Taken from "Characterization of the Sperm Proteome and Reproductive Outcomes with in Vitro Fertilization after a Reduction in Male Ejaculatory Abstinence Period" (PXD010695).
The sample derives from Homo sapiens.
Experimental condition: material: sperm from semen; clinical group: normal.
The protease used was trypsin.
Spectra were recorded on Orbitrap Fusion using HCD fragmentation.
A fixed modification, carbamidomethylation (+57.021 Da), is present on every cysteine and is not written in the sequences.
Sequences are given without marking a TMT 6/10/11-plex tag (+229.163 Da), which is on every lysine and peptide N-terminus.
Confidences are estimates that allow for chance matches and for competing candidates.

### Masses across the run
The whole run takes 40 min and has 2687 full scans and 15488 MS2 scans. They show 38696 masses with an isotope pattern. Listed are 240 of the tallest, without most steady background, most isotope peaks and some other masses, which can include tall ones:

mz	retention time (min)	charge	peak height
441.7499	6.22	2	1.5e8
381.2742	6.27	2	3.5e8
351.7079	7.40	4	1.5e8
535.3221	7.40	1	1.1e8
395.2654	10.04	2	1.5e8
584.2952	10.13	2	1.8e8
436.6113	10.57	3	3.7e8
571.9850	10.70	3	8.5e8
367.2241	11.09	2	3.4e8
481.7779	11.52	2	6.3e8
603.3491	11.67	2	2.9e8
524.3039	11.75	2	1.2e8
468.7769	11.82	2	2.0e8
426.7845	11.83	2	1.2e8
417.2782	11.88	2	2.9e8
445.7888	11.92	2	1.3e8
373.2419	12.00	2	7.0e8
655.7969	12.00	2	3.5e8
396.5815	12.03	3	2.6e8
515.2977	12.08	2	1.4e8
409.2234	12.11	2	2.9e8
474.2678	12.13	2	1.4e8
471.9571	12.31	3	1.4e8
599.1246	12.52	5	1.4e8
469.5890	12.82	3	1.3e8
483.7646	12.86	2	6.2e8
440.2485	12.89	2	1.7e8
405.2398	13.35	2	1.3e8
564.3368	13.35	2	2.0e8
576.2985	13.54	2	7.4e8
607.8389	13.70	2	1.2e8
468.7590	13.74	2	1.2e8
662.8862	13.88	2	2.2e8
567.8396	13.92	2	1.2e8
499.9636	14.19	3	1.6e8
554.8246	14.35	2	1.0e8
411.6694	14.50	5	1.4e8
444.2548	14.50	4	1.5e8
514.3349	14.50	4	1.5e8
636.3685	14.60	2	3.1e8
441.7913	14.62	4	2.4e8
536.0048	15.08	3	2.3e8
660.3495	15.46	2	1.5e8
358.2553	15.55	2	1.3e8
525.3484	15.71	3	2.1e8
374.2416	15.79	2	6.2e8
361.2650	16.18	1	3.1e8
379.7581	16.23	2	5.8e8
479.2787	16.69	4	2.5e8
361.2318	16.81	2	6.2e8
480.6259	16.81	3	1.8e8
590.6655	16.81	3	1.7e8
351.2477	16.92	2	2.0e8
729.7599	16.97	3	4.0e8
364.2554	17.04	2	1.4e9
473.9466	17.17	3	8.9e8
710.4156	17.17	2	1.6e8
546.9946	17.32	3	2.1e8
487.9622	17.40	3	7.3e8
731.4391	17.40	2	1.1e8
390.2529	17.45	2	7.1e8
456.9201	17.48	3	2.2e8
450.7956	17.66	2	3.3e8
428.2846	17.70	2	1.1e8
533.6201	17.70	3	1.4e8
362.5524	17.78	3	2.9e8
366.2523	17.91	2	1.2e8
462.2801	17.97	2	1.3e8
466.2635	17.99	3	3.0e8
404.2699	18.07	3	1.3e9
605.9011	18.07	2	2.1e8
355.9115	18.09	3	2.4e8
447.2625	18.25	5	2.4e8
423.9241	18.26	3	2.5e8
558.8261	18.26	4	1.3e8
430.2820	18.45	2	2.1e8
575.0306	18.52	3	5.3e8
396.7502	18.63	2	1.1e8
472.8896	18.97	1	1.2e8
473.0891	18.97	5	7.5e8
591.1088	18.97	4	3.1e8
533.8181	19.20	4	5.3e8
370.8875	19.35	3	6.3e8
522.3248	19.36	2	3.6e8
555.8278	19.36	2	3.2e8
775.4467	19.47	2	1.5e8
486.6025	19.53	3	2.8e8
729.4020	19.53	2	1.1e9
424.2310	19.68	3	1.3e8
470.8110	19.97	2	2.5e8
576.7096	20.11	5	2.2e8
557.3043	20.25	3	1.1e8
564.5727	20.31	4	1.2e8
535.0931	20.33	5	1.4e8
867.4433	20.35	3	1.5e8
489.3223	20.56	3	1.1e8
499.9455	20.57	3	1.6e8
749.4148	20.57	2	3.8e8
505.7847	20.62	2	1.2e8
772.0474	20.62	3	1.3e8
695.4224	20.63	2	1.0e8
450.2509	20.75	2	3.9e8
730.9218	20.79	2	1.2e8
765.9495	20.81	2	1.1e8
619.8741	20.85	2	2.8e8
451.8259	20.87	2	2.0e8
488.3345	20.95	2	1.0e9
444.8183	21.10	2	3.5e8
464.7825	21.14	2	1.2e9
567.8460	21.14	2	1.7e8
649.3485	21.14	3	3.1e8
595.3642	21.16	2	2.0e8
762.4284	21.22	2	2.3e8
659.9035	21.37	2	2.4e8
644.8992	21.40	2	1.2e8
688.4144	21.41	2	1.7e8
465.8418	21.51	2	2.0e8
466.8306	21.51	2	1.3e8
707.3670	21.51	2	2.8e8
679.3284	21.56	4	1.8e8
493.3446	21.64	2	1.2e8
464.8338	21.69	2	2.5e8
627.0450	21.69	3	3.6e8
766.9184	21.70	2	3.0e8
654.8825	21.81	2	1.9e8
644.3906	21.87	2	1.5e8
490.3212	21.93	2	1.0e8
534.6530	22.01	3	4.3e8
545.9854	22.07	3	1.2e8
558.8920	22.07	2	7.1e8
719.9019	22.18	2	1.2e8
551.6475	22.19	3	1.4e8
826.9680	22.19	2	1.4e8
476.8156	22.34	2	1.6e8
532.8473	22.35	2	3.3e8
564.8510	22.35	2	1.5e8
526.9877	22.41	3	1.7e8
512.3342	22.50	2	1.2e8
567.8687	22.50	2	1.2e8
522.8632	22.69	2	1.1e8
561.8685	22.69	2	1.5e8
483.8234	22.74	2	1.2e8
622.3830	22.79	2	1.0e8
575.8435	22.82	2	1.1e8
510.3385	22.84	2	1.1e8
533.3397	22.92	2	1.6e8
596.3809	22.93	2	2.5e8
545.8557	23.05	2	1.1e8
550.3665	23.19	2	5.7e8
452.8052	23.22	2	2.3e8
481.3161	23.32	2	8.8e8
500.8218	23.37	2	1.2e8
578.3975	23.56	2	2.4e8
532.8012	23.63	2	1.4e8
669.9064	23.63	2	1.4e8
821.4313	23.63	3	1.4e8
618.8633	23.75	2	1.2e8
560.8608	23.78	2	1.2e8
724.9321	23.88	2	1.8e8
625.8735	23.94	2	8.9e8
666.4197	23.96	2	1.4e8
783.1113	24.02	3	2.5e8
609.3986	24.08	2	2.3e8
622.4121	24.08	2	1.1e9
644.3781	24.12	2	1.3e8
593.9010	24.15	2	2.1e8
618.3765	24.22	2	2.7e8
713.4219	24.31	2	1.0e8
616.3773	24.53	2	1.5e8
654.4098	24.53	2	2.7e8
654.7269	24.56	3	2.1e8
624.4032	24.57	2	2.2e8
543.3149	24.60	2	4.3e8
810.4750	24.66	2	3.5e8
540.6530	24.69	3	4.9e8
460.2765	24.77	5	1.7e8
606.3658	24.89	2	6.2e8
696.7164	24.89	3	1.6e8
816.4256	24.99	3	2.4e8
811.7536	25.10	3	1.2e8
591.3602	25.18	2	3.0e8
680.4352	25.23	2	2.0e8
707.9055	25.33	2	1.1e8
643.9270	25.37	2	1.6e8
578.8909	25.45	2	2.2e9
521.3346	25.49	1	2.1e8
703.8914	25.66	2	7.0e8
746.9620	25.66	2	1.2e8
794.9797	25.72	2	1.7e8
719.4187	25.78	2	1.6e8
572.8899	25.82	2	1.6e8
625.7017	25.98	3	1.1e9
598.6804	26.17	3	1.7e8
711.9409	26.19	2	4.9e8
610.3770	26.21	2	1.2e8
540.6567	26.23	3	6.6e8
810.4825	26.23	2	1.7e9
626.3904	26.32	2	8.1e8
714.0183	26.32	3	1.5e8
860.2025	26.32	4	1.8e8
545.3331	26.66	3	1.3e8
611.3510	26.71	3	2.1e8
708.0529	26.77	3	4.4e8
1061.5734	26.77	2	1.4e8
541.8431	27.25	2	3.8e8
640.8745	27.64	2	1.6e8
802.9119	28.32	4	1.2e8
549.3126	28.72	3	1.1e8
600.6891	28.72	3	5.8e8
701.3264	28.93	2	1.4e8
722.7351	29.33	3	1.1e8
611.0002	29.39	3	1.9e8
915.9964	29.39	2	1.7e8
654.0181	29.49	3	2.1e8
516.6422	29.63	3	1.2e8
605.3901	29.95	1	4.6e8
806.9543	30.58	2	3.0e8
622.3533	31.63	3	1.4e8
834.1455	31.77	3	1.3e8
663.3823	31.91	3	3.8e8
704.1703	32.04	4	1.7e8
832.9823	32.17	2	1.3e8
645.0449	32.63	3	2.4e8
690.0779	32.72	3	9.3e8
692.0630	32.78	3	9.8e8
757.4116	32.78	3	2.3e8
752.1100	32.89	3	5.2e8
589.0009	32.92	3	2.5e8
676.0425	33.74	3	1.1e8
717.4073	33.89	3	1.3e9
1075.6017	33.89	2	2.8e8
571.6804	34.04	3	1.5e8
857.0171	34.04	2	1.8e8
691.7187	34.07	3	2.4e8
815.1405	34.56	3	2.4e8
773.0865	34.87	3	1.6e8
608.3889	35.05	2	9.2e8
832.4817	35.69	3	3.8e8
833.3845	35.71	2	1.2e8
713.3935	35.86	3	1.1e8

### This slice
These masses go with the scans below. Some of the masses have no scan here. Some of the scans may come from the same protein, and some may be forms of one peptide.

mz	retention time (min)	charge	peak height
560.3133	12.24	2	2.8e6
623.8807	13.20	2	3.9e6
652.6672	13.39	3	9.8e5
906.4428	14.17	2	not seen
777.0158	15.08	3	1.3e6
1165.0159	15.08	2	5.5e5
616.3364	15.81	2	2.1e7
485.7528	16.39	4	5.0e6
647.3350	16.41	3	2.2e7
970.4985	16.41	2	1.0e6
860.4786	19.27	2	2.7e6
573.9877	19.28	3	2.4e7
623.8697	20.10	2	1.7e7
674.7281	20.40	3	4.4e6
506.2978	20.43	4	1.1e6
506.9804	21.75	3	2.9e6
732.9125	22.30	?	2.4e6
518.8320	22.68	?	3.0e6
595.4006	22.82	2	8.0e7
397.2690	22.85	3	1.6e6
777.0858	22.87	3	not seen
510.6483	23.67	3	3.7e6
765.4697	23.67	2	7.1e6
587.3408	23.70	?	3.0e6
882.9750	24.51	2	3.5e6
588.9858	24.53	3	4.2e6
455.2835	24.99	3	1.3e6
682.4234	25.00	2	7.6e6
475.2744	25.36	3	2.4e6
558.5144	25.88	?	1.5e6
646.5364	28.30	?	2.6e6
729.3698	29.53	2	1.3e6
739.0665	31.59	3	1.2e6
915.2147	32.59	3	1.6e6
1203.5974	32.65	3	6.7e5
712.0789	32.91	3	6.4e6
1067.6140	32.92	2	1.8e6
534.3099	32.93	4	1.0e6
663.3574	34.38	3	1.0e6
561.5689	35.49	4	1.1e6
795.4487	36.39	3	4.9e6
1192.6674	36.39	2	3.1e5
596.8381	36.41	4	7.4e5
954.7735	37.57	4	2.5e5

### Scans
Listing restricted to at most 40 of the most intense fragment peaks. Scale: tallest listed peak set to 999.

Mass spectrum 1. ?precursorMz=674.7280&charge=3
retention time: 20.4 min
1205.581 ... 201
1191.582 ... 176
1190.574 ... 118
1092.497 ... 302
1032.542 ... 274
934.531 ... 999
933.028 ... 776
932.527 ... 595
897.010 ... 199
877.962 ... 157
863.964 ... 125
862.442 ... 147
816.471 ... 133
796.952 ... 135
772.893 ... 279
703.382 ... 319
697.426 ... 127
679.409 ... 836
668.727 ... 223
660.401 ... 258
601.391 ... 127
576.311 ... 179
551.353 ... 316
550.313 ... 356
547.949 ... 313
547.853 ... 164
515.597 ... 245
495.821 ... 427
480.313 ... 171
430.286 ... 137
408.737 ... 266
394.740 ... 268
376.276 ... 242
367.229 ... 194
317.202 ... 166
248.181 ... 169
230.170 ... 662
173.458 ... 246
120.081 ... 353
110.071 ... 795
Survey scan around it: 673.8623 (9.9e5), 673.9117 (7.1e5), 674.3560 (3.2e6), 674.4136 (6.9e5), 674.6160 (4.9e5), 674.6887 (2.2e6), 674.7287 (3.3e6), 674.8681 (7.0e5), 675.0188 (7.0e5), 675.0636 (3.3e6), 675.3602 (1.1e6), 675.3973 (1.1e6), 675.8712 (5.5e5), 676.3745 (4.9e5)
Putative peptide: SLASDITDEQKK 0.99
From: Ribosyldihydronicotinamide dehydrogenase [quinone] (NQO2, P16083)
Fragment ions:
230.170: intact tag
317.202: b1
376.276: y1
430.286: b2
495.821: y4^2
660.401: y7^2
668.727: prec-H2O^3
703.382: b5
796.952: y10^2
816.471: b6
1032.542: b8

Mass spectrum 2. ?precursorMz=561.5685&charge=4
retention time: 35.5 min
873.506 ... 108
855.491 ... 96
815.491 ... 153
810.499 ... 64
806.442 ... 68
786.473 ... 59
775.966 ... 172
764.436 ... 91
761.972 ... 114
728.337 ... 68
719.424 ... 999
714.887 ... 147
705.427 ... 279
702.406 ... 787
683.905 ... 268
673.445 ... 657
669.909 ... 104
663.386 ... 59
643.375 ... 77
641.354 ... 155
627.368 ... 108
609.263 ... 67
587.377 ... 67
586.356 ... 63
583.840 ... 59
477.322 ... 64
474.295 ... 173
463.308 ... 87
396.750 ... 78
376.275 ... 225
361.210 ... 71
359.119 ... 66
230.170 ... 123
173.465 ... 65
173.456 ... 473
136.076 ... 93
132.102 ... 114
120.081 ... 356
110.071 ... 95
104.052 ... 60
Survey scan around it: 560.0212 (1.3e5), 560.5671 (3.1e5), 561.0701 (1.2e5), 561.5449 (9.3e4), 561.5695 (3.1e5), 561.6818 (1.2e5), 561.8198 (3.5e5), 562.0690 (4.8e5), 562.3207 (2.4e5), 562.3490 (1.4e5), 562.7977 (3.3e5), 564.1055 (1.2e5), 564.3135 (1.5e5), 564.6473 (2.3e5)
Putative peptide: MLLDIFDENLHPLSK 0.99
From: Cyclin-Y (CCNY, Q8ND76)
Fragment ions:
104.052: M immonium
110.071: H immonium
120.081: F immonium
230.170: intact tag
359.119: int(DEN)
361.210: b1
376.275: y1
396.750: y5-H2O^2
463.308: y2
474.295: b2
583.840: y8^2
587.377: b3
641.354: y9^2
673.445: y4
702.406: b4
714.887: y10^2
810.499: y5
815.491: b5

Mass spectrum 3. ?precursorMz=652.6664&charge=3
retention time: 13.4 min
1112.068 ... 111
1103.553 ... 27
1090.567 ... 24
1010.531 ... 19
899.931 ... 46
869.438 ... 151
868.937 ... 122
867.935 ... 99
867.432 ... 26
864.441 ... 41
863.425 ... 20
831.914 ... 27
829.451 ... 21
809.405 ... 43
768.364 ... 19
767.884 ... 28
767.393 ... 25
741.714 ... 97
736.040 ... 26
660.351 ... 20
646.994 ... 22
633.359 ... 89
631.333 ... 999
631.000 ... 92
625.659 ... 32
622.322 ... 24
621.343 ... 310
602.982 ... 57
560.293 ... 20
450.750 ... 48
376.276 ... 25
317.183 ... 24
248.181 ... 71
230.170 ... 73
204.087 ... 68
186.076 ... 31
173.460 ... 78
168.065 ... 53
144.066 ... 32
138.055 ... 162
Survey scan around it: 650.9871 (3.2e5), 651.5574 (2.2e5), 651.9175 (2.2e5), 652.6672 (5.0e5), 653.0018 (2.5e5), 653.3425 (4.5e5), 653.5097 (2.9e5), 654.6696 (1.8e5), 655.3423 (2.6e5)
Putative peptide: ENSQM[+15.9949]FQGRPCK 0.90
From: Carboxypeptidase D (CPD, O75976)
Fragment ions:
230.170: intact tag
317.183: y3^2
376.276: y1
560.293: b3
631.333: prec-CH4SO^3
633.359: y3
646.994: prec-NH3^3
829.451: y5-NH3

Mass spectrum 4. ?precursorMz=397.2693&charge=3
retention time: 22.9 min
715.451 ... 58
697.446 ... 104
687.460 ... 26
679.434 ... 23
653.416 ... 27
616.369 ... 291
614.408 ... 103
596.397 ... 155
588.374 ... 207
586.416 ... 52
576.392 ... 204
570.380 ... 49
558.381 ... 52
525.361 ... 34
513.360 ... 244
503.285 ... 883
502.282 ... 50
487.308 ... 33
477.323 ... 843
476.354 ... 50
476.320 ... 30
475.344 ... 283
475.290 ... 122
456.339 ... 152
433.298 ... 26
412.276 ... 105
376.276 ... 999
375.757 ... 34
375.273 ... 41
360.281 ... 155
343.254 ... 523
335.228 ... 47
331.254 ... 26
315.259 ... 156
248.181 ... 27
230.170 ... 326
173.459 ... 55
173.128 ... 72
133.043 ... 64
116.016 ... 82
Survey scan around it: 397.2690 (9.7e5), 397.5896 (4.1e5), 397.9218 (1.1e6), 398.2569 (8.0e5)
Putative peptide: ILGTTVK 0.99
From: Fibronectin type III domain-containing protein 8 (FNDC8, Q8TC99)
Fragment ions:
230.170: intact tag
315.259: a1
343.254: b1
376.276: y1
456.339: b2
475.344: y2
513.360: b3
558.381: y3-H2O
576.392: y3
586.416: a4
596.397: b4-H2O
614.408: b4
687.460: a5
697.446: b5-H2O
715.451: b5

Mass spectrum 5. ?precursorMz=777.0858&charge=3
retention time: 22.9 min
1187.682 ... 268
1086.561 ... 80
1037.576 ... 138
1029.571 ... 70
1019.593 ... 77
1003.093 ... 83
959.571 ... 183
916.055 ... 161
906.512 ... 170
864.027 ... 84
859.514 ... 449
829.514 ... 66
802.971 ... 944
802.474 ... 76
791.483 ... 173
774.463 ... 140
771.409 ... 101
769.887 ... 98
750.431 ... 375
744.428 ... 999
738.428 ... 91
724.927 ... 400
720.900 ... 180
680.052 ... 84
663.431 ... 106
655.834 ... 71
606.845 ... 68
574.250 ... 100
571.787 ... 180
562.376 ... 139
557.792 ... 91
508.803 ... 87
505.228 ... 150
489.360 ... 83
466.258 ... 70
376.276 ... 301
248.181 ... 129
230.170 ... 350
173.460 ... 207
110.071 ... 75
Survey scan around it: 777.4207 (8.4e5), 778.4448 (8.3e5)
Putative peptide: CDS[+79.9663]KLPAIDQTSVK 0.99
From: Probable E3 ubiquitin-protein ligase MARCHF10 (MARCHF10, Q8NA82)
Fragment ions:
230.170: intact tag
376.276: y1
466.258: b4-H3PO4^2
505.228: b2
562.376: y3
571.787: b5^2
574.250: b3-H3PO4
606.845: b7-H3PO4^2
655.834: b7^2
720.900: b9-H3PO4^2
744.428: prec-H3PO4^3
769.887: b9^2
771.409: prec-NH3^3
774.463: y5-NH3
791.483: y5
829.514: y11^2
864.027: y12-H3PO4^2
906.512: y6
1019.593: y7
1187.682: y9

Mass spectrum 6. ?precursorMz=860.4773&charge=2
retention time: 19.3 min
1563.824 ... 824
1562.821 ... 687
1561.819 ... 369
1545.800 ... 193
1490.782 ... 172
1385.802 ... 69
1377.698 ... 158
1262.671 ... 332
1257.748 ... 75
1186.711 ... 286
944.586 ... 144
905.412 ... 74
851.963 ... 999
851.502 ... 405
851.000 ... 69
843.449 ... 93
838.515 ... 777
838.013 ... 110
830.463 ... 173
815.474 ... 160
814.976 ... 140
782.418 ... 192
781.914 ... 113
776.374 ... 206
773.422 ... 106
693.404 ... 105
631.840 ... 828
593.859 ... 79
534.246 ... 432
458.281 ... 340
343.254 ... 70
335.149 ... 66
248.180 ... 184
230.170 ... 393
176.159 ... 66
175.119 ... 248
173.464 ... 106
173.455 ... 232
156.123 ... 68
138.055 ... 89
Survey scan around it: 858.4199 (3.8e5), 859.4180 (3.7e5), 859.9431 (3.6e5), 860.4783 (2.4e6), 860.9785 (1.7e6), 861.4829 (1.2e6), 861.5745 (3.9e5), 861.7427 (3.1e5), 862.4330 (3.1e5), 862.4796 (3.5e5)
Putative peptide: LDKELEAQCR 0.99
From: Actin-like protein 10 (ACTL10, Q5JWF8)
Fragment ions:
175.119: y1
230.170: intact tag
335.149: y2
343.254: b1
458.281: b2
534.246: y4
593.859: b6^2
631.840: y8^2
693.404: b8^2
773.422: b9^2
776.374: y6
851.963: prec-NH3^2
905.412: y7
944.586: b4
1186.711: b6
1257.748: b7
1262.671: y8
1377.698: y9
1385.802: b8

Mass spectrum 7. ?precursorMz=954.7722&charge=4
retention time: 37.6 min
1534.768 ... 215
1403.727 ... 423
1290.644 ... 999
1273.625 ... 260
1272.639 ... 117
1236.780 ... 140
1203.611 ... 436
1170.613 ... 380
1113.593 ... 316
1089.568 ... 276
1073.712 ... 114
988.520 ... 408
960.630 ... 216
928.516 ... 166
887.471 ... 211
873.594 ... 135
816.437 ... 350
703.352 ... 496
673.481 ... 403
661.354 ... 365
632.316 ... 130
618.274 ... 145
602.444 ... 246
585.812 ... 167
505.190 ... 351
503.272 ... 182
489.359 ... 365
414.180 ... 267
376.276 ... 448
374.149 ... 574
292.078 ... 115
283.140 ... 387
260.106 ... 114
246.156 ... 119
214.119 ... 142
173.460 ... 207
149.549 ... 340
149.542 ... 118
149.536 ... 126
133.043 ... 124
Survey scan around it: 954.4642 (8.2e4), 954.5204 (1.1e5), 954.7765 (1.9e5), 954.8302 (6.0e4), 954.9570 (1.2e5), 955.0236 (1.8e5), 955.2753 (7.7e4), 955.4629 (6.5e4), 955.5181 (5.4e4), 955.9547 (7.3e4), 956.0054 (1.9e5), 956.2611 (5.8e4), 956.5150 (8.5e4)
Putative peptide: no reliable match

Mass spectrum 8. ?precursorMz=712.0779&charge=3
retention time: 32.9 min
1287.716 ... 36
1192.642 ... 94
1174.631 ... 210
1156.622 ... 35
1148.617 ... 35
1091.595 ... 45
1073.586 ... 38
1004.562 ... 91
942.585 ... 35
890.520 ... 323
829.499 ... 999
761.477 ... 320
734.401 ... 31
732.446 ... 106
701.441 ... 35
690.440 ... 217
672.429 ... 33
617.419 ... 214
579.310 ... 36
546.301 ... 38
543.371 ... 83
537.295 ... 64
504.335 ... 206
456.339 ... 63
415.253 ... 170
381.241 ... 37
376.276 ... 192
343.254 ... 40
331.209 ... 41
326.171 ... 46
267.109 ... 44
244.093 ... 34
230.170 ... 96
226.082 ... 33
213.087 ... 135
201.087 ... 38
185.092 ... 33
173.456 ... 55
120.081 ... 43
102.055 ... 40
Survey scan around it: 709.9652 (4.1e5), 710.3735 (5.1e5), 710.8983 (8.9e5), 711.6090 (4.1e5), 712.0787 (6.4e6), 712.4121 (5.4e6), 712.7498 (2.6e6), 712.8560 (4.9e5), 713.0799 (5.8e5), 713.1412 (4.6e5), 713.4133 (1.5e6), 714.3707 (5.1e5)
Putative peptide: LLSFAENSTIPDIQK 0.99
From: Armadillo repeat-containing protein 3 (ARMC3, Q5W041)
Fragment ions:
102.055: E immonium
120.081: F immonium
185.092: int(PD-CO)
201.087: int(AE)
213.087: int(PD)
226.082: int(EN-H2O)
230.170: intact tag
244.093: int(EN)
326.171: int(IPD)
343.254: b1
376.276: y1
415.253: y5^2
456.339: b2
504.335: y2
543.371: b3
617.419: y3
672.429: b4-H2O
690.440: b4
732.446: y4
761.477: b5
829.499: y5
890.520: b6
942.585: y6
1004.562: b7
1073.586: b8-H2O
1091.595: b8
1174.631: b9-H2O
1192.642: b9
1287.716: b10-H2O

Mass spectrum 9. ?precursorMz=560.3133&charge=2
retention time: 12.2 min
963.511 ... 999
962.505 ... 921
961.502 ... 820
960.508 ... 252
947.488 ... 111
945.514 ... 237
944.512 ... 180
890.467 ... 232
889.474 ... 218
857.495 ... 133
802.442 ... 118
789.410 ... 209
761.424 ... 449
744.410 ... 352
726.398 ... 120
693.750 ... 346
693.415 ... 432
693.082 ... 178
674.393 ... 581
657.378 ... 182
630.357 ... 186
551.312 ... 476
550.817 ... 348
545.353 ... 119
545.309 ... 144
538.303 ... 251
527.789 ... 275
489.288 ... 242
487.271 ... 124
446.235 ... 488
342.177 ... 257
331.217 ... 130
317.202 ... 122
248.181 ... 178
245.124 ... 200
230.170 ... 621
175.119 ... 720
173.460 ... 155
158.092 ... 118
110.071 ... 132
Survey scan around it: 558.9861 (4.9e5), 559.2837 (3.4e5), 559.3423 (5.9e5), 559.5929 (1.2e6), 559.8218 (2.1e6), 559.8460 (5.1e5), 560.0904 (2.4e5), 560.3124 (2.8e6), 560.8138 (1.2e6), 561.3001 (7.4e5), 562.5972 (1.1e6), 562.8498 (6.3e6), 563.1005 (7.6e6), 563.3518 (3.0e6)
Putative peptide: TTIESPSR 0.99
From: Spermatogenesis-associated protein 31H1 (SPATA31H1, Q68DN1)
Fragment ions:
158.092: y1-NH3
175.119: y1
230.170: intact tag
245.124: y2-NH3
331.217: b1
342.177: y3-NH3
446.235: y4
545.353: b3
551.312: prec-H2O^2
674.393: b4
761.424: b5
789.410: y7
945.514: b7

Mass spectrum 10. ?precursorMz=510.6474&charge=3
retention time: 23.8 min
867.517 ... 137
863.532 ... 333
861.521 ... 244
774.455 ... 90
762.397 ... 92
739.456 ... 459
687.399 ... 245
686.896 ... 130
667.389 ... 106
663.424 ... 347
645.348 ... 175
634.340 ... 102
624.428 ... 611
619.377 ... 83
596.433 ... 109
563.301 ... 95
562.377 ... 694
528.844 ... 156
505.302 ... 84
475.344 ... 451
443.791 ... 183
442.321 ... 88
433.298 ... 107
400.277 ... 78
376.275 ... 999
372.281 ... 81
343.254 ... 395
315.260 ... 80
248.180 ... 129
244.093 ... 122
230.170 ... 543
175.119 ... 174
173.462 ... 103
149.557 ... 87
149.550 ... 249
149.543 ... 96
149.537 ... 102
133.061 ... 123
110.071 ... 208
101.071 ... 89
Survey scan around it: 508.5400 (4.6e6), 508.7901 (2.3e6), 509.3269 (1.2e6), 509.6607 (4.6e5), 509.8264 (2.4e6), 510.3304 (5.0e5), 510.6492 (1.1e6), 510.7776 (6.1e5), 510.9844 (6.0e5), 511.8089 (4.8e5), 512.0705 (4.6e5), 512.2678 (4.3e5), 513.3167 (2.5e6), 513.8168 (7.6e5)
Putative peptide: LPAIDQTSVK 0.99
From: Probable E3 ubiquitin-protein ligase MARCHF10 (MARCHF10, Q8NA82)
Fragment ions:
101.071: Q immonium
230.170: intact tag
244.093: int(DQ)
315.260: a1
343.254: b1
376.275: y1
475.344: y2
562.377: y3
596.433: a4
624.428: b4
663.424: y4
739.456: b5
774.455: y5-NH3
867.517: b6

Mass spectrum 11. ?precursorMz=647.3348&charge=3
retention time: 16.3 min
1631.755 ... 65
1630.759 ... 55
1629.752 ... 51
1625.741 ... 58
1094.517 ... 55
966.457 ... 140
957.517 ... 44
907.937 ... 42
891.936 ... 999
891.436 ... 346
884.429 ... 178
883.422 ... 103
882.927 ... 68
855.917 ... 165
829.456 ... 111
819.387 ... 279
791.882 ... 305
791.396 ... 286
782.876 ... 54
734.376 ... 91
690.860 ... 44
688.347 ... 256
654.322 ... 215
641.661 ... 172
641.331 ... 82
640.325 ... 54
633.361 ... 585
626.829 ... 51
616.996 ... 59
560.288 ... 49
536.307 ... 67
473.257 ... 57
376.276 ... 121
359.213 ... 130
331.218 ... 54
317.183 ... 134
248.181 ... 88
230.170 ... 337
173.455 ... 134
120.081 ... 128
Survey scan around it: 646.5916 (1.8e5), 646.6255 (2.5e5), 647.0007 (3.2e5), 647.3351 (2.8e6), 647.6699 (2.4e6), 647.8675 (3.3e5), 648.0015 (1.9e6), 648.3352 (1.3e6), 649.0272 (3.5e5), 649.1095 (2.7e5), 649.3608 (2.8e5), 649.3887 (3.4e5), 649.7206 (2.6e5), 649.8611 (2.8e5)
Against scan 3, this peptide measures about 15.99 Da lighter. Recurring here: that scan's b3, y1, y3 and y3^2.
Putative peptide: ENSQMFQGRPCK 0.99
From: Carboxypeptidase D (CPD, O75976)
Fragment ions:
120.081: F immonium
230.170: intact tag
317.183: y3^2
331.218: a1
359.213: b1
376.276: y1
473.257: b2
536.307: y2
560.288: b3
626.829: y8^2
633.361: y3
641.331: prec-H2O^3
641.661: prec-NH3^3
654.322: b9^2
688.347: b4
690.860: y9^2
734.376: y10^2
791.396: y11^2
819.387: b5
829.456: y5-NH3
957.517: y6-NH3
966.457: b6
1094.517: b7

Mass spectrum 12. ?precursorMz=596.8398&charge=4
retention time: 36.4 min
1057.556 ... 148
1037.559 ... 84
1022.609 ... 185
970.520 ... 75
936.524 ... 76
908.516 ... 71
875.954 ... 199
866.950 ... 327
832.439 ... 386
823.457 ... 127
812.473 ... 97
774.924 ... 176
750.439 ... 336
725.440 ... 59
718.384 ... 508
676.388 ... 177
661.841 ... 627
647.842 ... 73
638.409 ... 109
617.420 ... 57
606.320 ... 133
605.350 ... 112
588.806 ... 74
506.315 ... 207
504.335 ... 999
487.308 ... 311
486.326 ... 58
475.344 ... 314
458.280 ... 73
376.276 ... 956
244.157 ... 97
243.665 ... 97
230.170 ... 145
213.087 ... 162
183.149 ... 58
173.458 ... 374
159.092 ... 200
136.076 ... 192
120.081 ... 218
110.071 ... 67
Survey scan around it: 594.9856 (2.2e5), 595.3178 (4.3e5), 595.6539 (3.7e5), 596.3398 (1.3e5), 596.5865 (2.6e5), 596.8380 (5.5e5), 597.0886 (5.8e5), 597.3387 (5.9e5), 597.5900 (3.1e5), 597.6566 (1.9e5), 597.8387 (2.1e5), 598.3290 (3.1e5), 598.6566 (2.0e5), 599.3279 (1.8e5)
Putative peptide: IYPFWTPDIPLSSYVK 0.99
From: Tetratricopeptide repeat protein 38 (TTC38, Q5R3I4)
Fragment ions:
120.081: F immonium
136.076: Y immonium
159.092: W immonium
230.170: intact tag
376.276: y1
475.344: y2
506.315: b2
638.409: y3
725.440: y4
750.439: b4
812.473: y5
936.524: b5
1022.609: y7
1037.559: b6

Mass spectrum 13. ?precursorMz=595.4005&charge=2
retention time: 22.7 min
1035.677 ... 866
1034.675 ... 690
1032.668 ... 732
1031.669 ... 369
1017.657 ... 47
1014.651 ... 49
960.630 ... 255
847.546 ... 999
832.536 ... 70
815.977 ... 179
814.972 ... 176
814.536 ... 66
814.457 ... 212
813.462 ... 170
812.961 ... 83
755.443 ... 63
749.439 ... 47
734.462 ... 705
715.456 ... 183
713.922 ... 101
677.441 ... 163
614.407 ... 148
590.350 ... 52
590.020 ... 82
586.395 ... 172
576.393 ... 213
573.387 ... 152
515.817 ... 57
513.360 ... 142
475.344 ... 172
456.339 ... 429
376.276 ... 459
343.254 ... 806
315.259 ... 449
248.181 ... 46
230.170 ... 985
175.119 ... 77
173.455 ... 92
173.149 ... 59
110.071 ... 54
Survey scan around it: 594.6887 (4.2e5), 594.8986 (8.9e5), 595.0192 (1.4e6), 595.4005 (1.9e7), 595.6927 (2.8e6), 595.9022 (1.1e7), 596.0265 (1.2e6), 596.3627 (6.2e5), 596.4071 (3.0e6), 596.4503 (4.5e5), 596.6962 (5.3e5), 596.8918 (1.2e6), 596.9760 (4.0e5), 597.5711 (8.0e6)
Same neutral mass as scan 4, in a different charge state and at about the same time. The peaks in common include that scan's b1, b2, b3, b4, b5, y1, y2 and y3.
Putative peptide: ILGTTVK 0.99
From: Fibronectin type III domain-containing protein 8 (FNDC8, Q8TC99)
Fragment ions:
230.170: intact tag
315.259: a1
343.254: b1
376.276: y1
456.339: b2
475.344: y2
513.360: b3
576.393: y3
586.395: prec-H2O^2
614.407: b4
677.441: y4
715.456: b5
734.462: y5
847.546: y6

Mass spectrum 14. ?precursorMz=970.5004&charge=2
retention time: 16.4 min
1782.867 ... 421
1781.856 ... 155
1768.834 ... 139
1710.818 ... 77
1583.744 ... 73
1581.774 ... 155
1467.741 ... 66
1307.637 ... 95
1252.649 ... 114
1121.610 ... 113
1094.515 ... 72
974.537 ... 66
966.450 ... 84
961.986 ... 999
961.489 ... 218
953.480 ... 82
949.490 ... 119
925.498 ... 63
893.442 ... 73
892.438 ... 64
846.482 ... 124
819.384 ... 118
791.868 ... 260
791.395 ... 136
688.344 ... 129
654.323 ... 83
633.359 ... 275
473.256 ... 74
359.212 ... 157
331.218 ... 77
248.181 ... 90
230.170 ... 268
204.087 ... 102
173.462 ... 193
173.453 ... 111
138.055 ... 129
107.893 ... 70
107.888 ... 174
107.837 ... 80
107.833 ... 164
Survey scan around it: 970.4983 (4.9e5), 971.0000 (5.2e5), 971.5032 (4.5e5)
Same neutral mass as scan 11, in a different charge state and at about the same time. Recurring here: that scan's b2, b4, b5, b6, b7, b9^2, y3 and y11^2.
Putative peptide: ENSQMFQGRPCK 0.99
From: Carboxypeptidase D (CPD, O75976)
Fragment ions:
230.170: intact tag
331.218: a1
359.212: b1
473.256: b2
633.359: y3
654.323: b9^2
688.344: b4
791.395: y11^2
819.384: b5
846.482: y5
961.489: prec-H2O^2
961.986: prec-NH3^2
966.450: b6
974.537: y6
1094.515: b7
1121.610: y7
1252.649: y8
1307.637: b9
1467.741: y10
1581.774: y11

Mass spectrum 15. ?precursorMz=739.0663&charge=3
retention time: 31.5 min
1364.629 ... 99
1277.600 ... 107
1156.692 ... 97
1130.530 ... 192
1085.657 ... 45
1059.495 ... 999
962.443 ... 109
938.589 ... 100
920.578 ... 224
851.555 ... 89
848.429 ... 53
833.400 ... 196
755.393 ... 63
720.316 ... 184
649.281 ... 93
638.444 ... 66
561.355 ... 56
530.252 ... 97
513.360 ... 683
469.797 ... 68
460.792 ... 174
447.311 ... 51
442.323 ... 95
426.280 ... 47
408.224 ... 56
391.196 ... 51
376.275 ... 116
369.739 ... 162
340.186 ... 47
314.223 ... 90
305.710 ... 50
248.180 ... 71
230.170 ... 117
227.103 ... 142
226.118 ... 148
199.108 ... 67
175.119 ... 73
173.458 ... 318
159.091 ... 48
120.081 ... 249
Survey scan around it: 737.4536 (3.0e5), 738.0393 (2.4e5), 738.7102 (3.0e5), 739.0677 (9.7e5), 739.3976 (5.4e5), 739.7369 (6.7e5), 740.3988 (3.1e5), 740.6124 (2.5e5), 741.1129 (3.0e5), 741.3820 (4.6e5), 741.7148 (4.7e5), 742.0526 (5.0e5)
Putative peptide: VLAPQISFAPEIASEEER 0.99
From: Ribosyldihydronicotinamide dehydrogenase [quinone] (NQO2, P16083)
Fragment ions:
120.081: F immonium
175.119: y1
199.108: int(PE-CO)
226.118: int(PQ)
227.103: int(PE)
230.170: intact tag
340.186: int(PEI)
442.323: b2
513.360: b3
530.252: y9^2
649.281: y5
720.316: y6
833.400: y7
851.555: b6
920.578: b7-H2O
938.589: b7
962.443: y8
1059.495: y9
1085.657: b8
1130.530: y10
1156.692: b9
1277.600: y11
1364.629: y12

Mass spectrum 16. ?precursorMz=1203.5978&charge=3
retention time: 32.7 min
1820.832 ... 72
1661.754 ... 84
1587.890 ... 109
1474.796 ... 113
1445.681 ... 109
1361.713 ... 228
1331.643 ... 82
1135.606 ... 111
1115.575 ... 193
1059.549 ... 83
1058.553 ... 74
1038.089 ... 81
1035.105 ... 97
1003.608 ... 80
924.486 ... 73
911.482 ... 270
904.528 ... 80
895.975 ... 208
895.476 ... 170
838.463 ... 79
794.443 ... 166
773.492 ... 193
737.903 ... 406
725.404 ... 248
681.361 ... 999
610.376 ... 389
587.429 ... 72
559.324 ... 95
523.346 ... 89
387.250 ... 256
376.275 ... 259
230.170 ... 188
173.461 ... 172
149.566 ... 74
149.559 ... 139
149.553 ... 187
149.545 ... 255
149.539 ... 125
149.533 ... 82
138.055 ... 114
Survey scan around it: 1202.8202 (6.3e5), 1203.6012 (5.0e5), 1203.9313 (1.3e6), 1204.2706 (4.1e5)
Putative peptide: KADMVNEDLLSDGTSENESGFWDSFK 0.99
From: UDP-glucose:glycoprotein glucosyltransferase 1 (UGGT1, Q9NYU2)
Fragment ions:
230.170: intact tag
376.275: y1
387.250: b3^2
523.346: y2
559.324: b6^2
587.429: b1
610.376: y3
681.361: b8^2
725.404: y4
737.903: b9^2
773.492: b3
794.443: b10^2
895.476: b12^2
895.975: b12^2+i
904.528: b4
911.482: y5
1003.608: b5
1058.553: y6
1059.549: y6+i
1115.575: y7
1331.643: y9
1361.713: b8
1445.681: y10
1474.796: b9
1587.890: b10
1661.754: y12

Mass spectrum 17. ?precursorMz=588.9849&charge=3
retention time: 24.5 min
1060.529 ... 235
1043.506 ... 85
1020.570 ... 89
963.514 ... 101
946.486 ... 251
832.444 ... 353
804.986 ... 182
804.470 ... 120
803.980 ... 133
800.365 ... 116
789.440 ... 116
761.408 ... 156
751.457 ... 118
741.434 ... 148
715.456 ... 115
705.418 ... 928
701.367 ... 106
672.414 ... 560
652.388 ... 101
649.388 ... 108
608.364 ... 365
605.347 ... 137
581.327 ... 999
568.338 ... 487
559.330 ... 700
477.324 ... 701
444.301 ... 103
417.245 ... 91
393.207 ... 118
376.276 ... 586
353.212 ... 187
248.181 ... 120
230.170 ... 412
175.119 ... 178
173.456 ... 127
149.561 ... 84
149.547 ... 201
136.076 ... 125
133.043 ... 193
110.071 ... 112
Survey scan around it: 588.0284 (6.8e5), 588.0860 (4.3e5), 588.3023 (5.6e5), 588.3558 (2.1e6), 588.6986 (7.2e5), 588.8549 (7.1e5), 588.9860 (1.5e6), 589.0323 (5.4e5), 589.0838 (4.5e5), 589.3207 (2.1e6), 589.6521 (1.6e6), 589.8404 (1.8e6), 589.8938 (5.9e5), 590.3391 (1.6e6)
Putative peptide: TIDLCNNPMTK 0.99
From: UDP-glucose:glycoprotein glucosyltransferase 1 (UGGT1, Q9NYU2)
Fragment ions:
133.043: C(cam) immonium
230.170: intact tag
353.212: y4^2
376.276: y1
444.301: b2
477.324: y2
559.330: b3
608.364: y3
672.414: b4
705.418: y4
832.444: b5
946.486: b6
1043.506: b7-NH3
1060.529: b7

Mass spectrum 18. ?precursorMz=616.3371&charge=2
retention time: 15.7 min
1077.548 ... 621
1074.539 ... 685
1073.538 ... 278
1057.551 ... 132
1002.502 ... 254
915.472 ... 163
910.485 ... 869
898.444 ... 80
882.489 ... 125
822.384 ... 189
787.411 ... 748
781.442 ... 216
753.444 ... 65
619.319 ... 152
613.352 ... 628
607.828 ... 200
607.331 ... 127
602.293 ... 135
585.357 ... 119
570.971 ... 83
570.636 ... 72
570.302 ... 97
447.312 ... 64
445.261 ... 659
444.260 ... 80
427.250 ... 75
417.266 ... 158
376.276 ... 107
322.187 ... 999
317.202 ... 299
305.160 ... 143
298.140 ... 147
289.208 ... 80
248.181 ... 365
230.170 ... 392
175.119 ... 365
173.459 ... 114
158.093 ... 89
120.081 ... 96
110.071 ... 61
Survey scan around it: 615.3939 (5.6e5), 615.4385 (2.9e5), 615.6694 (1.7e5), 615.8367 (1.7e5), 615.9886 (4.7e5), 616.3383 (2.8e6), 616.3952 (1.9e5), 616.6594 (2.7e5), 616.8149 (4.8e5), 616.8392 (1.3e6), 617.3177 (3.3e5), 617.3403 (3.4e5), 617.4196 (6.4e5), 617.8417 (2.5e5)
Putative peptide: SQPAPAEFR 0.99
From: 3-mercaptopyruvate sulfurtransferase (MPST, P25325)
Fragment ions:
120.081: F immonium
158.093: y1-NH3
175.119: y1
230.170: intact tag
289.208: a1
298.140: int(PAE)
305.160: y2-NH3
317.202: b1
322.187: y2
417.266: a2
427.250: b2-H2O
445.261: b2
585.357: a4
602.293: y5-NH3
607.331: prec-H2O^2
607.828: prec-NH3^2
613.352: b4
619.319: y5
753.444: a6
781.442: b6
787.411: y7
882.489: a7
898.444: y8-NH3
910.485: b7
915.472: y8
1057.551: b8

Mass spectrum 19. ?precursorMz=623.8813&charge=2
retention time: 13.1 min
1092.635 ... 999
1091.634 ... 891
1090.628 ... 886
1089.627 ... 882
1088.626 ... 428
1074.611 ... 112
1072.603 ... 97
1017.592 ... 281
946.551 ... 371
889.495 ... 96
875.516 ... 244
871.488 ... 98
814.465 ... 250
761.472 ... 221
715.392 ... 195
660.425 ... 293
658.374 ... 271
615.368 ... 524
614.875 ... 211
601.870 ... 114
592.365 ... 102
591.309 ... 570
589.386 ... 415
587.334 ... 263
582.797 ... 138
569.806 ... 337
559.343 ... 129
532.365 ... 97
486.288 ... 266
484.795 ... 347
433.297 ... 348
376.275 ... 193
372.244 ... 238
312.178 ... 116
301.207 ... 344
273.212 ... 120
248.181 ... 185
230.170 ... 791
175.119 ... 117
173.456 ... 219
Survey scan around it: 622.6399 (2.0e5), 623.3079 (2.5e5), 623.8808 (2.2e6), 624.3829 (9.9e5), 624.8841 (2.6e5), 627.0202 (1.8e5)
Putative peptide: AANTAGVGK 0.99
From: Fibronectin type III domain-containing protein 8 (FNDC8, Q8TC99)
Fragment ions:
230.170: intact tag
273.212: a1
301.207: b1
372.244: b2
376.275: y1
433.297: y2
486.288: b3
532.365: y3
559.343: a4
587.334: b4
589.386: y4
614.875: prec-H2O^2
615.368: prec-NH3^2
658.374: b5
660.425: y5
715.392: b6
761.472: y6
814.465: b7
871.488: b8
875.516: y7
946.551: y8

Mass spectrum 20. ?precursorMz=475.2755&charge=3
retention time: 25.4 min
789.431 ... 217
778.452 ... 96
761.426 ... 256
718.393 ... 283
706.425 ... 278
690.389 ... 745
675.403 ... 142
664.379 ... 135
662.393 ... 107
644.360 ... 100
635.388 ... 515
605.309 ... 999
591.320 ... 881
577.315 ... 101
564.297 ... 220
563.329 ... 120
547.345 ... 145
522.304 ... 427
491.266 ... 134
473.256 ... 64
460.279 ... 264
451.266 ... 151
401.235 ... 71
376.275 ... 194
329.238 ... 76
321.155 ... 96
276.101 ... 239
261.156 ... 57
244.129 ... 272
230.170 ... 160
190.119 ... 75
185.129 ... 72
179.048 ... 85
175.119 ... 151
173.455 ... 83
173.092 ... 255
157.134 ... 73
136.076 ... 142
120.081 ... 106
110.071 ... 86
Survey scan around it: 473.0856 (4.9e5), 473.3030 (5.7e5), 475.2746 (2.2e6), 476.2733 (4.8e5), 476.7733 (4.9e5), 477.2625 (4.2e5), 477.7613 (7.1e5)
Putative peptide: SSSNLALALYR 0.99
From: Carboxypeptidase D (CPD, O75976)
Fragment ions:
136.076: Y immonium
175.119: y1
230.170: intact tag
321.155: y2-NH3
451.266: y3
473.256: b3-H2O
491.266: b3
522.304: y4
577.315: a4
605.309: b4
635.388: y5
706.425: y6
718.393: b5
789.431: b6

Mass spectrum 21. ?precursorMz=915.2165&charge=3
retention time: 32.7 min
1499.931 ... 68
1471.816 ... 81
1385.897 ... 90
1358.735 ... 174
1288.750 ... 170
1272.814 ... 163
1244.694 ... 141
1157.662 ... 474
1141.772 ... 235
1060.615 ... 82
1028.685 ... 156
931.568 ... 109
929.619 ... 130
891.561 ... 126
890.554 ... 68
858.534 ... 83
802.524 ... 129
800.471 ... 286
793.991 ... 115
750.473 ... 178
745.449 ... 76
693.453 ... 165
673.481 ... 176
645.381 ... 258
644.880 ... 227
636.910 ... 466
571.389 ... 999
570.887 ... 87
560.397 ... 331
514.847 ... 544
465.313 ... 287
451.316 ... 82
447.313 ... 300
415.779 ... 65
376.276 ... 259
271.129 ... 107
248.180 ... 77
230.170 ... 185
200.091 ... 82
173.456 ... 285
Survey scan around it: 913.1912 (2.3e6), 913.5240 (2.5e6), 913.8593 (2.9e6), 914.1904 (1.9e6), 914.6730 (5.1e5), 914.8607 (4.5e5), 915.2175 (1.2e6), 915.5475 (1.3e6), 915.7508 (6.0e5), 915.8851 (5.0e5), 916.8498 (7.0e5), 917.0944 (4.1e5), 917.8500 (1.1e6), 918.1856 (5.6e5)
Putative peptide: KAATVVLMLNSPEEEILAK 0.99
From: Armadillo repeat-containing protein 3 (ARMC3, Q5W041)
Fragment ions:
230.170: intact tag
376.276: y1
415.779: b4^2
447.313: y2
465.313: b5^2
514.847: b6^2
560.397: y3
571.389: b7^2
636.910: b8^2
673.481: y4
693.453: b9^2
750.473: b10^2
793.991: b11^2
802.524: y5
929.619: b5
931.568: y6
1028.685: b6
1060.615: y7
1141.772: b7
1157.662: y8
1244.694: y9
1272.814: b8
1358.735: y10
1385.897: b9
1471.816: y11
1499.931: b10

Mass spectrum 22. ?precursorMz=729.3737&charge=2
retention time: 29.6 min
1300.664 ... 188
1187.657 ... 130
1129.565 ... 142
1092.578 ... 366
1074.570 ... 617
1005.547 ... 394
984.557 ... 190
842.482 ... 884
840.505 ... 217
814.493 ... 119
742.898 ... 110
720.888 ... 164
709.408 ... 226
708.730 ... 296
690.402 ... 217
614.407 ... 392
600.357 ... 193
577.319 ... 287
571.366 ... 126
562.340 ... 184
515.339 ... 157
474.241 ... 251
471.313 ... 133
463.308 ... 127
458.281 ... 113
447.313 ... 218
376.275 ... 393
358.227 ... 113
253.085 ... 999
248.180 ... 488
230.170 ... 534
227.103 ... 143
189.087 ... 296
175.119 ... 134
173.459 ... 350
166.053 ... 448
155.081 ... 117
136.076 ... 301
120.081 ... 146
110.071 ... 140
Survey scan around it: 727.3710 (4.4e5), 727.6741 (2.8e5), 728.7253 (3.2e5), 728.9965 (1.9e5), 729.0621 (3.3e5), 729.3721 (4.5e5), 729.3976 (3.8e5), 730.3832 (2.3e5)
Putative peptide: QIEELYSISM[+15.9949] 0.99
From: Long-chain-fatty-acid--CoA ligase 6 (ACSL6, Q9UKU0)
Fragment ions:
136.076: Y immonium
166.053: y1
189.087: y2-CH4SO
230.170: intact tag
253.085: y2
358.227: b1
471.313: b2
600.357: b3
842.482: b5
1005.547: b6
1074.570: b7-H2O
1092.578: b7
1187.657: b8-H2O

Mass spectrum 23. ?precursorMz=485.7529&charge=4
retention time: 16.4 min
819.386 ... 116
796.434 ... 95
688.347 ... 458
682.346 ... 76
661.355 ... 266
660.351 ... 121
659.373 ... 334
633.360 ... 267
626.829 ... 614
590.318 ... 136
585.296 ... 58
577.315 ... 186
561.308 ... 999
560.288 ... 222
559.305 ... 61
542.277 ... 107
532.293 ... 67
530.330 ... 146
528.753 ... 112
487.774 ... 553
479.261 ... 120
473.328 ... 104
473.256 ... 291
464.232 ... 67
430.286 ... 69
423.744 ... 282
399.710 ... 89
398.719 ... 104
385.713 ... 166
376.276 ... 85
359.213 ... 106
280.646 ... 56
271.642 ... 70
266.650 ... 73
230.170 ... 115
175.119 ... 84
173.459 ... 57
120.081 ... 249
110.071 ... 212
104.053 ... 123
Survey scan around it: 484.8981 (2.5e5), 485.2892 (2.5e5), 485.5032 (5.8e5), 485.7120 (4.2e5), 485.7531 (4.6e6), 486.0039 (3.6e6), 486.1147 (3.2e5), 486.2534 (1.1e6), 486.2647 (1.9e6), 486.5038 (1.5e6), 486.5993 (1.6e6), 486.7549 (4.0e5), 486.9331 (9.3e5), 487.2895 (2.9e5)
The same neutral mass as scan 11, at another charge and at about the same time. Recurring here: that scan's b1, b2, b3, b4, b5, y1, y3 and y8^2.
Putative peptide: ENSQMFQGRPCK 0.99
From: Carboxypeptidase D (CPD, O75976)
Fragment ions:
104.053: M immonium
120.081: F immonium
230.170: intact tag
359.213: b1
376.276: y1
423.744: y5^2
473.256: b2
479.261: y6-NH3^2
487.774: y6^2
532.293: a3
542.277: b3-H2O
560.288: b3
561.308: y7^2
626.829: y8^2
633.360: y3
660.351: a4
682.346: y9-NH3^2
688.347: b4
819.386: b5

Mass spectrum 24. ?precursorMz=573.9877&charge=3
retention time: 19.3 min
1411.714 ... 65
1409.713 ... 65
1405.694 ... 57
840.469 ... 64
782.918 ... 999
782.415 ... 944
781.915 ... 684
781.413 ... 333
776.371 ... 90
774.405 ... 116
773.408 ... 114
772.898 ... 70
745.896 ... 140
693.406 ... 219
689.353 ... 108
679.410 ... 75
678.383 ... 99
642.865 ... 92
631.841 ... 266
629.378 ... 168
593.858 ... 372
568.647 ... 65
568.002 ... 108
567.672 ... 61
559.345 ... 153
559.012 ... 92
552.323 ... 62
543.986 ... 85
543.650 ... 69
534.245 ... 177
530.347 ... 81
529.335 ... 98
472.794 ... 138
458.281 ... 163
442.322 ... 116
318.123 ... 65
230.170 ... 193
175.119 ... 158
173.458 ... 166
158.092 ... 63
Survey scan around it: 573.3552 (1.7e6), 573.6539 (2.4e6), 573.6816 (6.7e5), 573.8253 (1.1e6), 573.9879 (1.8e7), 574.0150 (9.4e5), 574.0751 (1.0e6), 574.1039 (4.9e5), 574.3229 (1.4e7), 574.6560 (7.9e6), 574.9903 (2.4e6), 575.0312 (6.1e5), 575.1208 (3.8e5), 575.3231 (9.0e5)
Same neutral mass as scan 6, in a different charge state and at about the same time. The peaks in common include scan 6's b2, b6^2, b8^2, y1, y4, y6 and y8^2.
Putative peptide: LDKELEAQCR 0.99
From: Actin-like protein 10 (ACTL10, Q5JWF8)
Fragment ions:
158.092: y1-NH3
175.119: y1
230.170: intact tag
318.123: y2-NH3
458.281: b2
472.794: b4^2
529.335: b5^2
534.245: y4
593.858: b6^2
629.378: b7^2
631.841: y8^2
689.353: y9^2
693.406: b8^2
776.371: y6

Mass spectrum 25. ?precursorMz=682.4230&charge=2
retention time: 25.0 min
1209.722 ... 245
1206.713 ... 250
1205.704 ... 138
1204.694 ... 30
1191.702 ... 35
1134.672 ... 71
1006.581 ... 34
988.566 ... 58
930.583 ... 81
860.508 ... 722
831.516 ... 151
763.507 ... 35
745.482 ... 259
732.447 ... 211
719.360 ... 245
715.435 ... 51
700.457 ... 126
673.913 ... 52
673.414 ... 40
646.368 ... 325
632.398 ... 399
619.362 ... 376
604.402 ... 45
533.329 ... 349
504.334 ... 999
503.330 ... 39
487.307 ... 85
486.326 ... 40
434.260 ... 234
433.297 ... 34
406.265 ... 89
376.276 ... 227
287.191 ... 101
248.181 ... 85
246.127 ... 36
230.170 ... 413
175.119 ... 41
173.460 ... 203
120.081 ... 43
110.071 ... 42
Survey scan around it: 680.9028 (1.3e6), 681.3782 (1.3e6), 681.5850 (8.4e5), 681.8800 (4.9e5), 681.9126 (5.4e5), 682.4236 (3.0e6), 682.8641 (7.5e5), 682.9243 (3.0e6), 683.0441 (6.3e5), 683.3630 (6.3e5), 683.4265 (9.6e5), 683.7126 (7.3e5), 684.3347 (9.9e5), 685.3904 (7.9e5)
Putative peptide: IEFLQQK 0.85
From: Leucine-rich repeat-containing protein 9 (LRRC9, Q6ZRR7)
Fragment ions:
120.081: F immonium
230.170: intact tag
376.276: y1
486.326: y2-H2O
487.307: y2-NH3
504.334: y2
619.362: b3
632.398: y3
673.414: prec-H2O^2
673.913: prec-NH3^2
732.447: b4
745.482: y4
860.508: b5
988.566: b6

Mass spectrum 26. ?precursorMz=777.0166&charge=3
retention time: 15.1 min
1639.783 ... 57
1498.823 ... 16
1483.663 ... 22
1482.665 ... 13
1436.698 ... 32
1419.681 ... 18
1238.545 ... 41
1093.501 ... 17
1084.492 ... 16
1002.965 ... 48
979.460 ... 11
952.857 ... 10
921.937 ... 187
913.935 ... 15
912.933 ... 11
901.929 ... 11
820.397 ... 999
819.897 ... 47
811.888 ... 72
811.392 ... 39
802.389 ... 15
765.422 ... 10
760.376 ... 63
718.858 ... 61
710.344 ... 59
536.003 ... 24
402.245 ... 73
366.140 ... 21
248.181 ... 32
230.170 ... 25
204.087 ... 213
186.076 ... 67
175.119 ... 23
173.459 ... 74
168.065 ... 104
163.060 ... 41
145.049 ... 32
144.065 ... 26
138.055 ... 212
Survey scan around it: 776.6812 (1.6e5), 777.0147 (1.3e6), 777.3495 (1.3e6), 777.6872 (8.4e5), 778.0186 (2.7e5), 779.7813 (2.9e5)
Putative peptide: N[+892.3172]NSNNFDLNR 0.90
From: Carboxypeptidase D (CPD, O75976)
Fragment ions:
138.055: ox HexNAc fragment
144.065: ox HexNAc fragment
168.065: ox HexNAc-2H2O
175.119: y1
186.076: ox HexNAc-H2O
204.087: ox HexNAc
230.170: intact tag
366.140: ox HexHexNAc
402.245: y3
718.858: Y0^2
760.376: y6-H2O
820.397: Y1^2
921.937: Y2^2
979.460: y8
1002.965: Y3^2
1093.501: y9
1436.698: Y0
1639.783: Y1

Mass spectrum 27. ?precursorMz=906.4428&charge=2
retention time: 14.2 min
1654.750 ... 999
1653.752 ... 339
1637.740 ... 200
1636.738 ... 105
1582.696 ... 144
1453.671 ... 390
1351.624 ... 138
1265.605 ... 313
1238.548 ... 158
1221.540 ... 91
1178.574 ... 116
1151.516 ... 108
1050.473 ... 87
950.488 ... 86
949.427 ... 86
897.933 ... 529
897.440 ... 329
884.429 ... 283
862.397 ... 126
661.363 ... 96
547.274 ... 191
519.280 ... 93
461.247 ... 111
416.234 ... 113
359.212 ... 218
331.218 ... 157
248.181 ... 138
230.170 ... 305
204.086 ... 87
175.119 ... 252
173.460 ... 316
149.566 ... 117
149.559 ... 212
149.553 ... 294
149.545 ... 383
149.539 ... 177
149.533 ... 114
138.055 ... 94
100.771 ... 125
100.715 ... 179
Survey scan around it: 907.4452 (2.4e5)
Putative peptide: EGMSNNSTTSISQAR 0.99
From: Guanine nucleotide-binding protein G(I)/G(S)/G(O) subunit gamma-4 (GNG4, P50150)
Fragment ions:
175.119: y1
230.170: intact tag
331.218: a1
359.212: b1
416.234: b2
461.247: y4
519.280: a3
547.274: b3
661.363: y6
862.397: b6
897.440: prec-H2O^2
897.933: prec-NH3^2
949.427: b7
950.488: y9
1050.473: b8
1151.516: b9
1178.574: y11
1238.548: b10
1265.605: y12
1351.624: b11
1453.671: y14

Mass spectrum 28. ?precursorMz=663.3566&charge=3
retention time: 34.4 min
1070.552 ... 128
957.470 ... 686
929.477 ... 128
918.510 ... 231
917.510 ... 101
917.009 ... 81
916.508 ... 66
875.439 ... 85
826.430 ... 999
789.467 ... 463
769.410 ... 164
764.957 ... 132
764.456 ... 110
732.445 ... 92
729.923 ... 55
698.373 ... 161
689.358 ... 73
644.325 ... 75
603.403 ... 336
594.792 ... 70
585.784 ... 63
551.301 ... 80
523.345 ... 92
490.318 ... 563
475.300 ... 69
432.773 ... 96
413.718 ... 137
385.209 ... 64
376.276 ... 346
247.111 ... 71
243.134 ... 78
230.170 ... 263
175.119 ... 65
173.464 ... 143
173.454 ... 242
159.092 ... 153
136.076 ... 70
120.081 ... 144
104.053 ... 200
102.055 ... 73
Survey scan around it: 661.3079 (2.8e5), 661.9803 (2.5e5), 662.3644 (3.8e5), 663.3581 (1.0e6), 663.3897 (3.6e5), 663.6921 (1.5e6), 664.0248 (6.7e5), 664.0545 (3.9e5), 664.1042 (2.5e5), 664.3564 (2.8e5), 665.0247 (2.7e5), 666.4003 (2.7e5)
Putative peptide: SSFFAGMLEGELNK 0.99
From: Fibronectin type III domain-containing protein 8 (FNDC8, Q8TC99)
Fragment ions:
102.055: E immonium
104.053: M immonium
120.081: F immonium
230.170: intact tag
243.134: int(LE)
376.276: y1
490.318: y2
551.301: b3
603.403: y3
698.373: b4
732.445: y4
769.410: b5
789.467: y5
826.430: b6
918.510: y6
929.477: a7
957.470: b7
1070.552: b8

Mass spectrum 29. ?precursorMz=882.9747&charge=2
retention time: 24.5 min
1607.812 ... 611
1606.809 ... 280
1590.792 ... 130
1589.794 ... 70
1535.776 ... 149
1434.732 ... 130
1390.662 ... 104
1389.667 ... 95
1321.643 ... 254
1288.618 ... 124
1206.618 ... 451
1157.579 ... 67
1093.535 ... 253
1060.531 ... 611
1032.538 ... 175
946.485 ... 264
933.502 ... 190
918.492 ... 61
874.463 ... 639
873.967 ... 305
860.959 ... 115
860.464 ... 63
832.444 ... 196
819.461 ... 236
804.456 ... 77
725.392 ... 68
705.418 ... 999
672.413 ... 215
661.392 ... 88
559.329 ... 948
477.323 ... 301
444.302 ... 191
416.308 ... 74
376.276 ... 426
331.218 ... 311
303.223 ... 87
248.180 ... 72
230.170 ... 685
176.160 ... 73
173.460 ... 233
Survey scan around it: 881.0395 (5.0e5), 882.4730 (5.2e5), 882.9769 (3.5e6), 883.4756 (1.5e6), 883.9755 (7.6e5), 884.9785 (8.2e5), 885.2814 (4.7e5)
The same neutral mass as scan 17, in a different charge state and at about the same time. Shared peaks include scan 17's b3, b4, b5, b6, b7, y1, y2 and y4.
Putative peptide: TIDLCNNPMTK 0.99
From: UDP-glucose:glycoprotein glucosyltransferase 1 (UGGT1, Q9NYU2)
Fragment ions:
230.170: intact tag
303.223: a1
331.218: b1
376.276: y1
416.308: a2
444.302: b2
477.323: y2
559.329: b3
672.413: b4
705.418: y4
819.461: y5
832.444: b5
873.967: prec-H2O^2
874.463: prec-NH3^2
918.492: a6
933.502: y6
946.485: b6
1032.538: a7
1060.531: b7
1093.535: y7
1157.579: b8
1206.618: y8
1288.618: b9
1321.643: y9
1389.667: b10
1390.662: b10+i
1434.732: y10

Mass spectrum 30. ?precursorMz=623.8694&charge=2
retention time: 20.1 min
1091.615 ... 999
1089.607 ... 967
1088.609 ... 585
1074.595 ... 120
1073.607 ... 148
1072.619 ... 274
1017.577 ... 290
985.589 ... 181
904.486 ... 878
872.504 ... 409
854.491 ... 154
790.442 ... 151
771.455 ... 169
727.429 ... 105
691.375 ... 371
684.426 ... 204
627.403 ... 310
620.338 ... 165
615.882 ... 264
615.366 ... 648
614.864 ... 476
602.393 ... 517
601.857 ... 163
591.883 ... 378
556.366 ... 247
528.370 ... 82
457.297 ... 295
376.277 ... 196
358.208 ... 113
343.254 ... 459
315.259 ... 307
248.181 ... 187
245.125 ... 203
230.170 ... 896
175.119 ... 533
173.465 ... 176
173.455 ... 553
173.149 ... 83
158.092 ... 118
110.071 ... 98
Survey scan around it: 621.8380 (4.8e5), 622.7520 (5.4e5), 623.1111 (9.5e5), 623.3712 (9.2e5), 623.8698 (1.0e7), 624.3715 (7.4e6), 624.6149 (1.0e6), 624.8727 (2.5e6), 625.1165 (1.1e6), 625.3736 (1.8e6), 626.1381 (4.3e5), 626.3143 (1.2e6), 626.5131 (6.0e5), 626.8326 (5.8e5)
Putative peptide: LNVAGSTLSR 0.99
From: Actin-like protein 10 (ACTL10, Q5JWF8)
Fragment ions:
158.092: y1-NH3
175.119: y1
230.170: intact tag
245.125: y2-NH3
315.259: a1
343.254: b1
358.208: y3-NH3
457.297: b2
528.370: a3
556.366: b3
614.864: prec-H2O^2
615.366: prec-H2O^2+i
620.338: y6
627.403: b4
684.426: b5
691.375: y7
771.455: b6
790.442: y8
854.491: b7-H2O
872.504: b7
904.486: y9
985.589: b8
1072.619: b9

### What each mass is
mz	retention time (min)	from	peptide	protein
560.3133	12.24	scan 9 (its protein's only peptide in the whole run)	TTIESPSR	SPATA31H1 (rests on one peptide)
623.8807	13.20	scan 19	AANTAGVGK	FNDC8
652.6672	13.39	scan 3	ENSQM[+15.9949]FQGRPCK	CPD
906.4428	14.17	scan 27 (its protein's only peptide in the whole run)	EGMSNNSTTSISQAR	GNG4 (rests on one peptide)
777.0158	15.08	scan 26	N[+892.3172]NSNNFDLNR	CPD
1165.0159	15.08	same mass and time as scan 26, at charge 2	N[+892.3172]NSNNFDLNR	CPD
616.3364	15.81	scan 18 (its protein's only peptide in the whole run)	SQPAPAEFR	MPST (rests on one peptide)
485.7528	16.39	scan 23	ENSQMFQGRPCK	CPD
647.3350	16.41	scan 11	ENSQMFQGRPCK	CPD
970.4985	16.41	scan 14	ENSQMFQGRPCK	CPD
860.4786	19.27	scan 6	LDKELEAQCR	ACTL10
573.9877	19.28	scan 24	LDKELEAQCR	ACTL10
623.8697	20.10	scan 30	LNVAGSTLSR	ACTL10
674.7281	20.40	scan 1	SLASDITDEQKK	NQO2
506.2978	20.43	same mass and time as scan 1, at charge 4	SLASDITDEQKK	NQO2
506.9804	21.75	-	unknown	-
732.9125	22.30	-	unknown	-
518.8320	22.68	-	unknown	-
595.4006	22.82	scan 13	ILGTTVK	FNDC8
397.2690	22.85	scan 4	ILGTTVK	FNDC8
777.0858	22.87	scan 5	CDS[+79.9663]KLPAIDQTSVK	MARCHF10
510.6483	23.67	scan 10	LPAIDQTSVK	MARCHF10
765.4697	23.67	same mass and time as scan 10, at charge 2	LPAIDQTSVK	MARCHF10
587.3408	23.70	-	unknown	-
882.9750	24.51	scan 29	TIDLCNNPMTK	UGGT1
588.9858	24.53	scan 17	TIDLCNNPMTK	UGGT1
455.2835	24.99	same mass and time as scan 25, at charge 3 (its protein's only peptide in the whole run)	IEFLQQK	LRRC9 (rests on one peptide)
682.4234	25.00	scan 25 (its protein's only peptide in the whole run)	IEFLQQK	LRRC9 (rests on one peptide)
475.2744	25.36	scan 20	SSSNLALALYR	CPD
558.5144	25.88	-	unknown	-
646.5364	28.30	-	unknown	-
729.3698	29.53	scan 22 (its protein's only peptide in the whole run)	QIEELYSISM[+15.9949]	ACSL6 (rests on one peptide)
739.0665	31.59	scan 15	VLAPQISFAPEIASEEER	NQO2
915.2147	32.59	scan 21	KAATVVLMLNSPEEEILAK	ARMC3
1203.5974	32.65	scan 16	KADMVNEDLLSDGTSENESGFWDSFK	UGGT1
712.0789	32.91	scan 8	LLSFAENSTIPDIQK	ARMC3
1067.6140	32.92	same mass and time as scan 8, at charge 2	LLSFAENSTIPDIQK	ARMC3
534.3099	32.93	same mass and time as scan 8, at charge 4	LLSFAENSTIPDIQK	ARMC3
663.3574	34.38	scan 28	SSFFAGMLEGELNK	FNDC8
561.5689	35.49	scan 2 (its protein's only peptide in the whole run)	MLLDIFDENLHPLSK	CCNY (rests on one peptide)
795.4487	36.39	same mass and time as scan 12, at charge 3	IYPFWTPDIPLSSYVK	TTC38
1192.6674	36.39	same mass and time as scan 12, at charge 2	IYPFWTPDIPLSSYVK	TTC38
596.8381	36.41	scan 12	IYPFWTPDIPLSSYVK	TTC38
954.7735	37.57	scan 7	unknown	-

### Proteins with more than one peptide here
- Scans 1 and 15: 2 peptides of Ribosyldihydronicotinamide dehydrogenase [quinone] (NQO2, P16083). These scans cover residues 80-91 and 184-201 of its 231 residues.
- Scans 3, 11, 14, 20, 23 and 26: 3 peptides of Carboxypeptidase D (CPD, O75976). These scans cover residues 626-635, 710-721 and 922-932 of its 1380 residues.
- Scans 4, 13, 19 and 28: 3 peptides of Fibronectin type III domain-containing protein 8 (FNDC8, Q8TC99). These scans cover residues 107-120, 238-244 and 260-268 of its 324 residues.
- Scans 5 and 10: 2 peptides of Probable E3 ubiquitin-protein ligase MARCHF10 (MARCHF10, Q8NA82). These scans cover residues 92-105 of its 808 residues.
- Scans 6, 24 and 30: 2 peptides of Actin-like protein 10 (ACTL10, Q5JWF8). These scans cover residues 45-54 and 179-188 of its 245 residues.
- Scans 8 and 21: 2 peptides of Armadillo repeat-containing protein 3 (ARMC3, Q5W041). These scans cover residues 26-44 and 279-293 of its 872 residues.
- Scans 16, 17 and 29: 2 peptides of UDP-glucose:glycoprotein glucosyltransferase 1 (UGGT1, Q9NYU2). These scans cover residues 1212-1237 and 1489-1499 of its 1555 residues.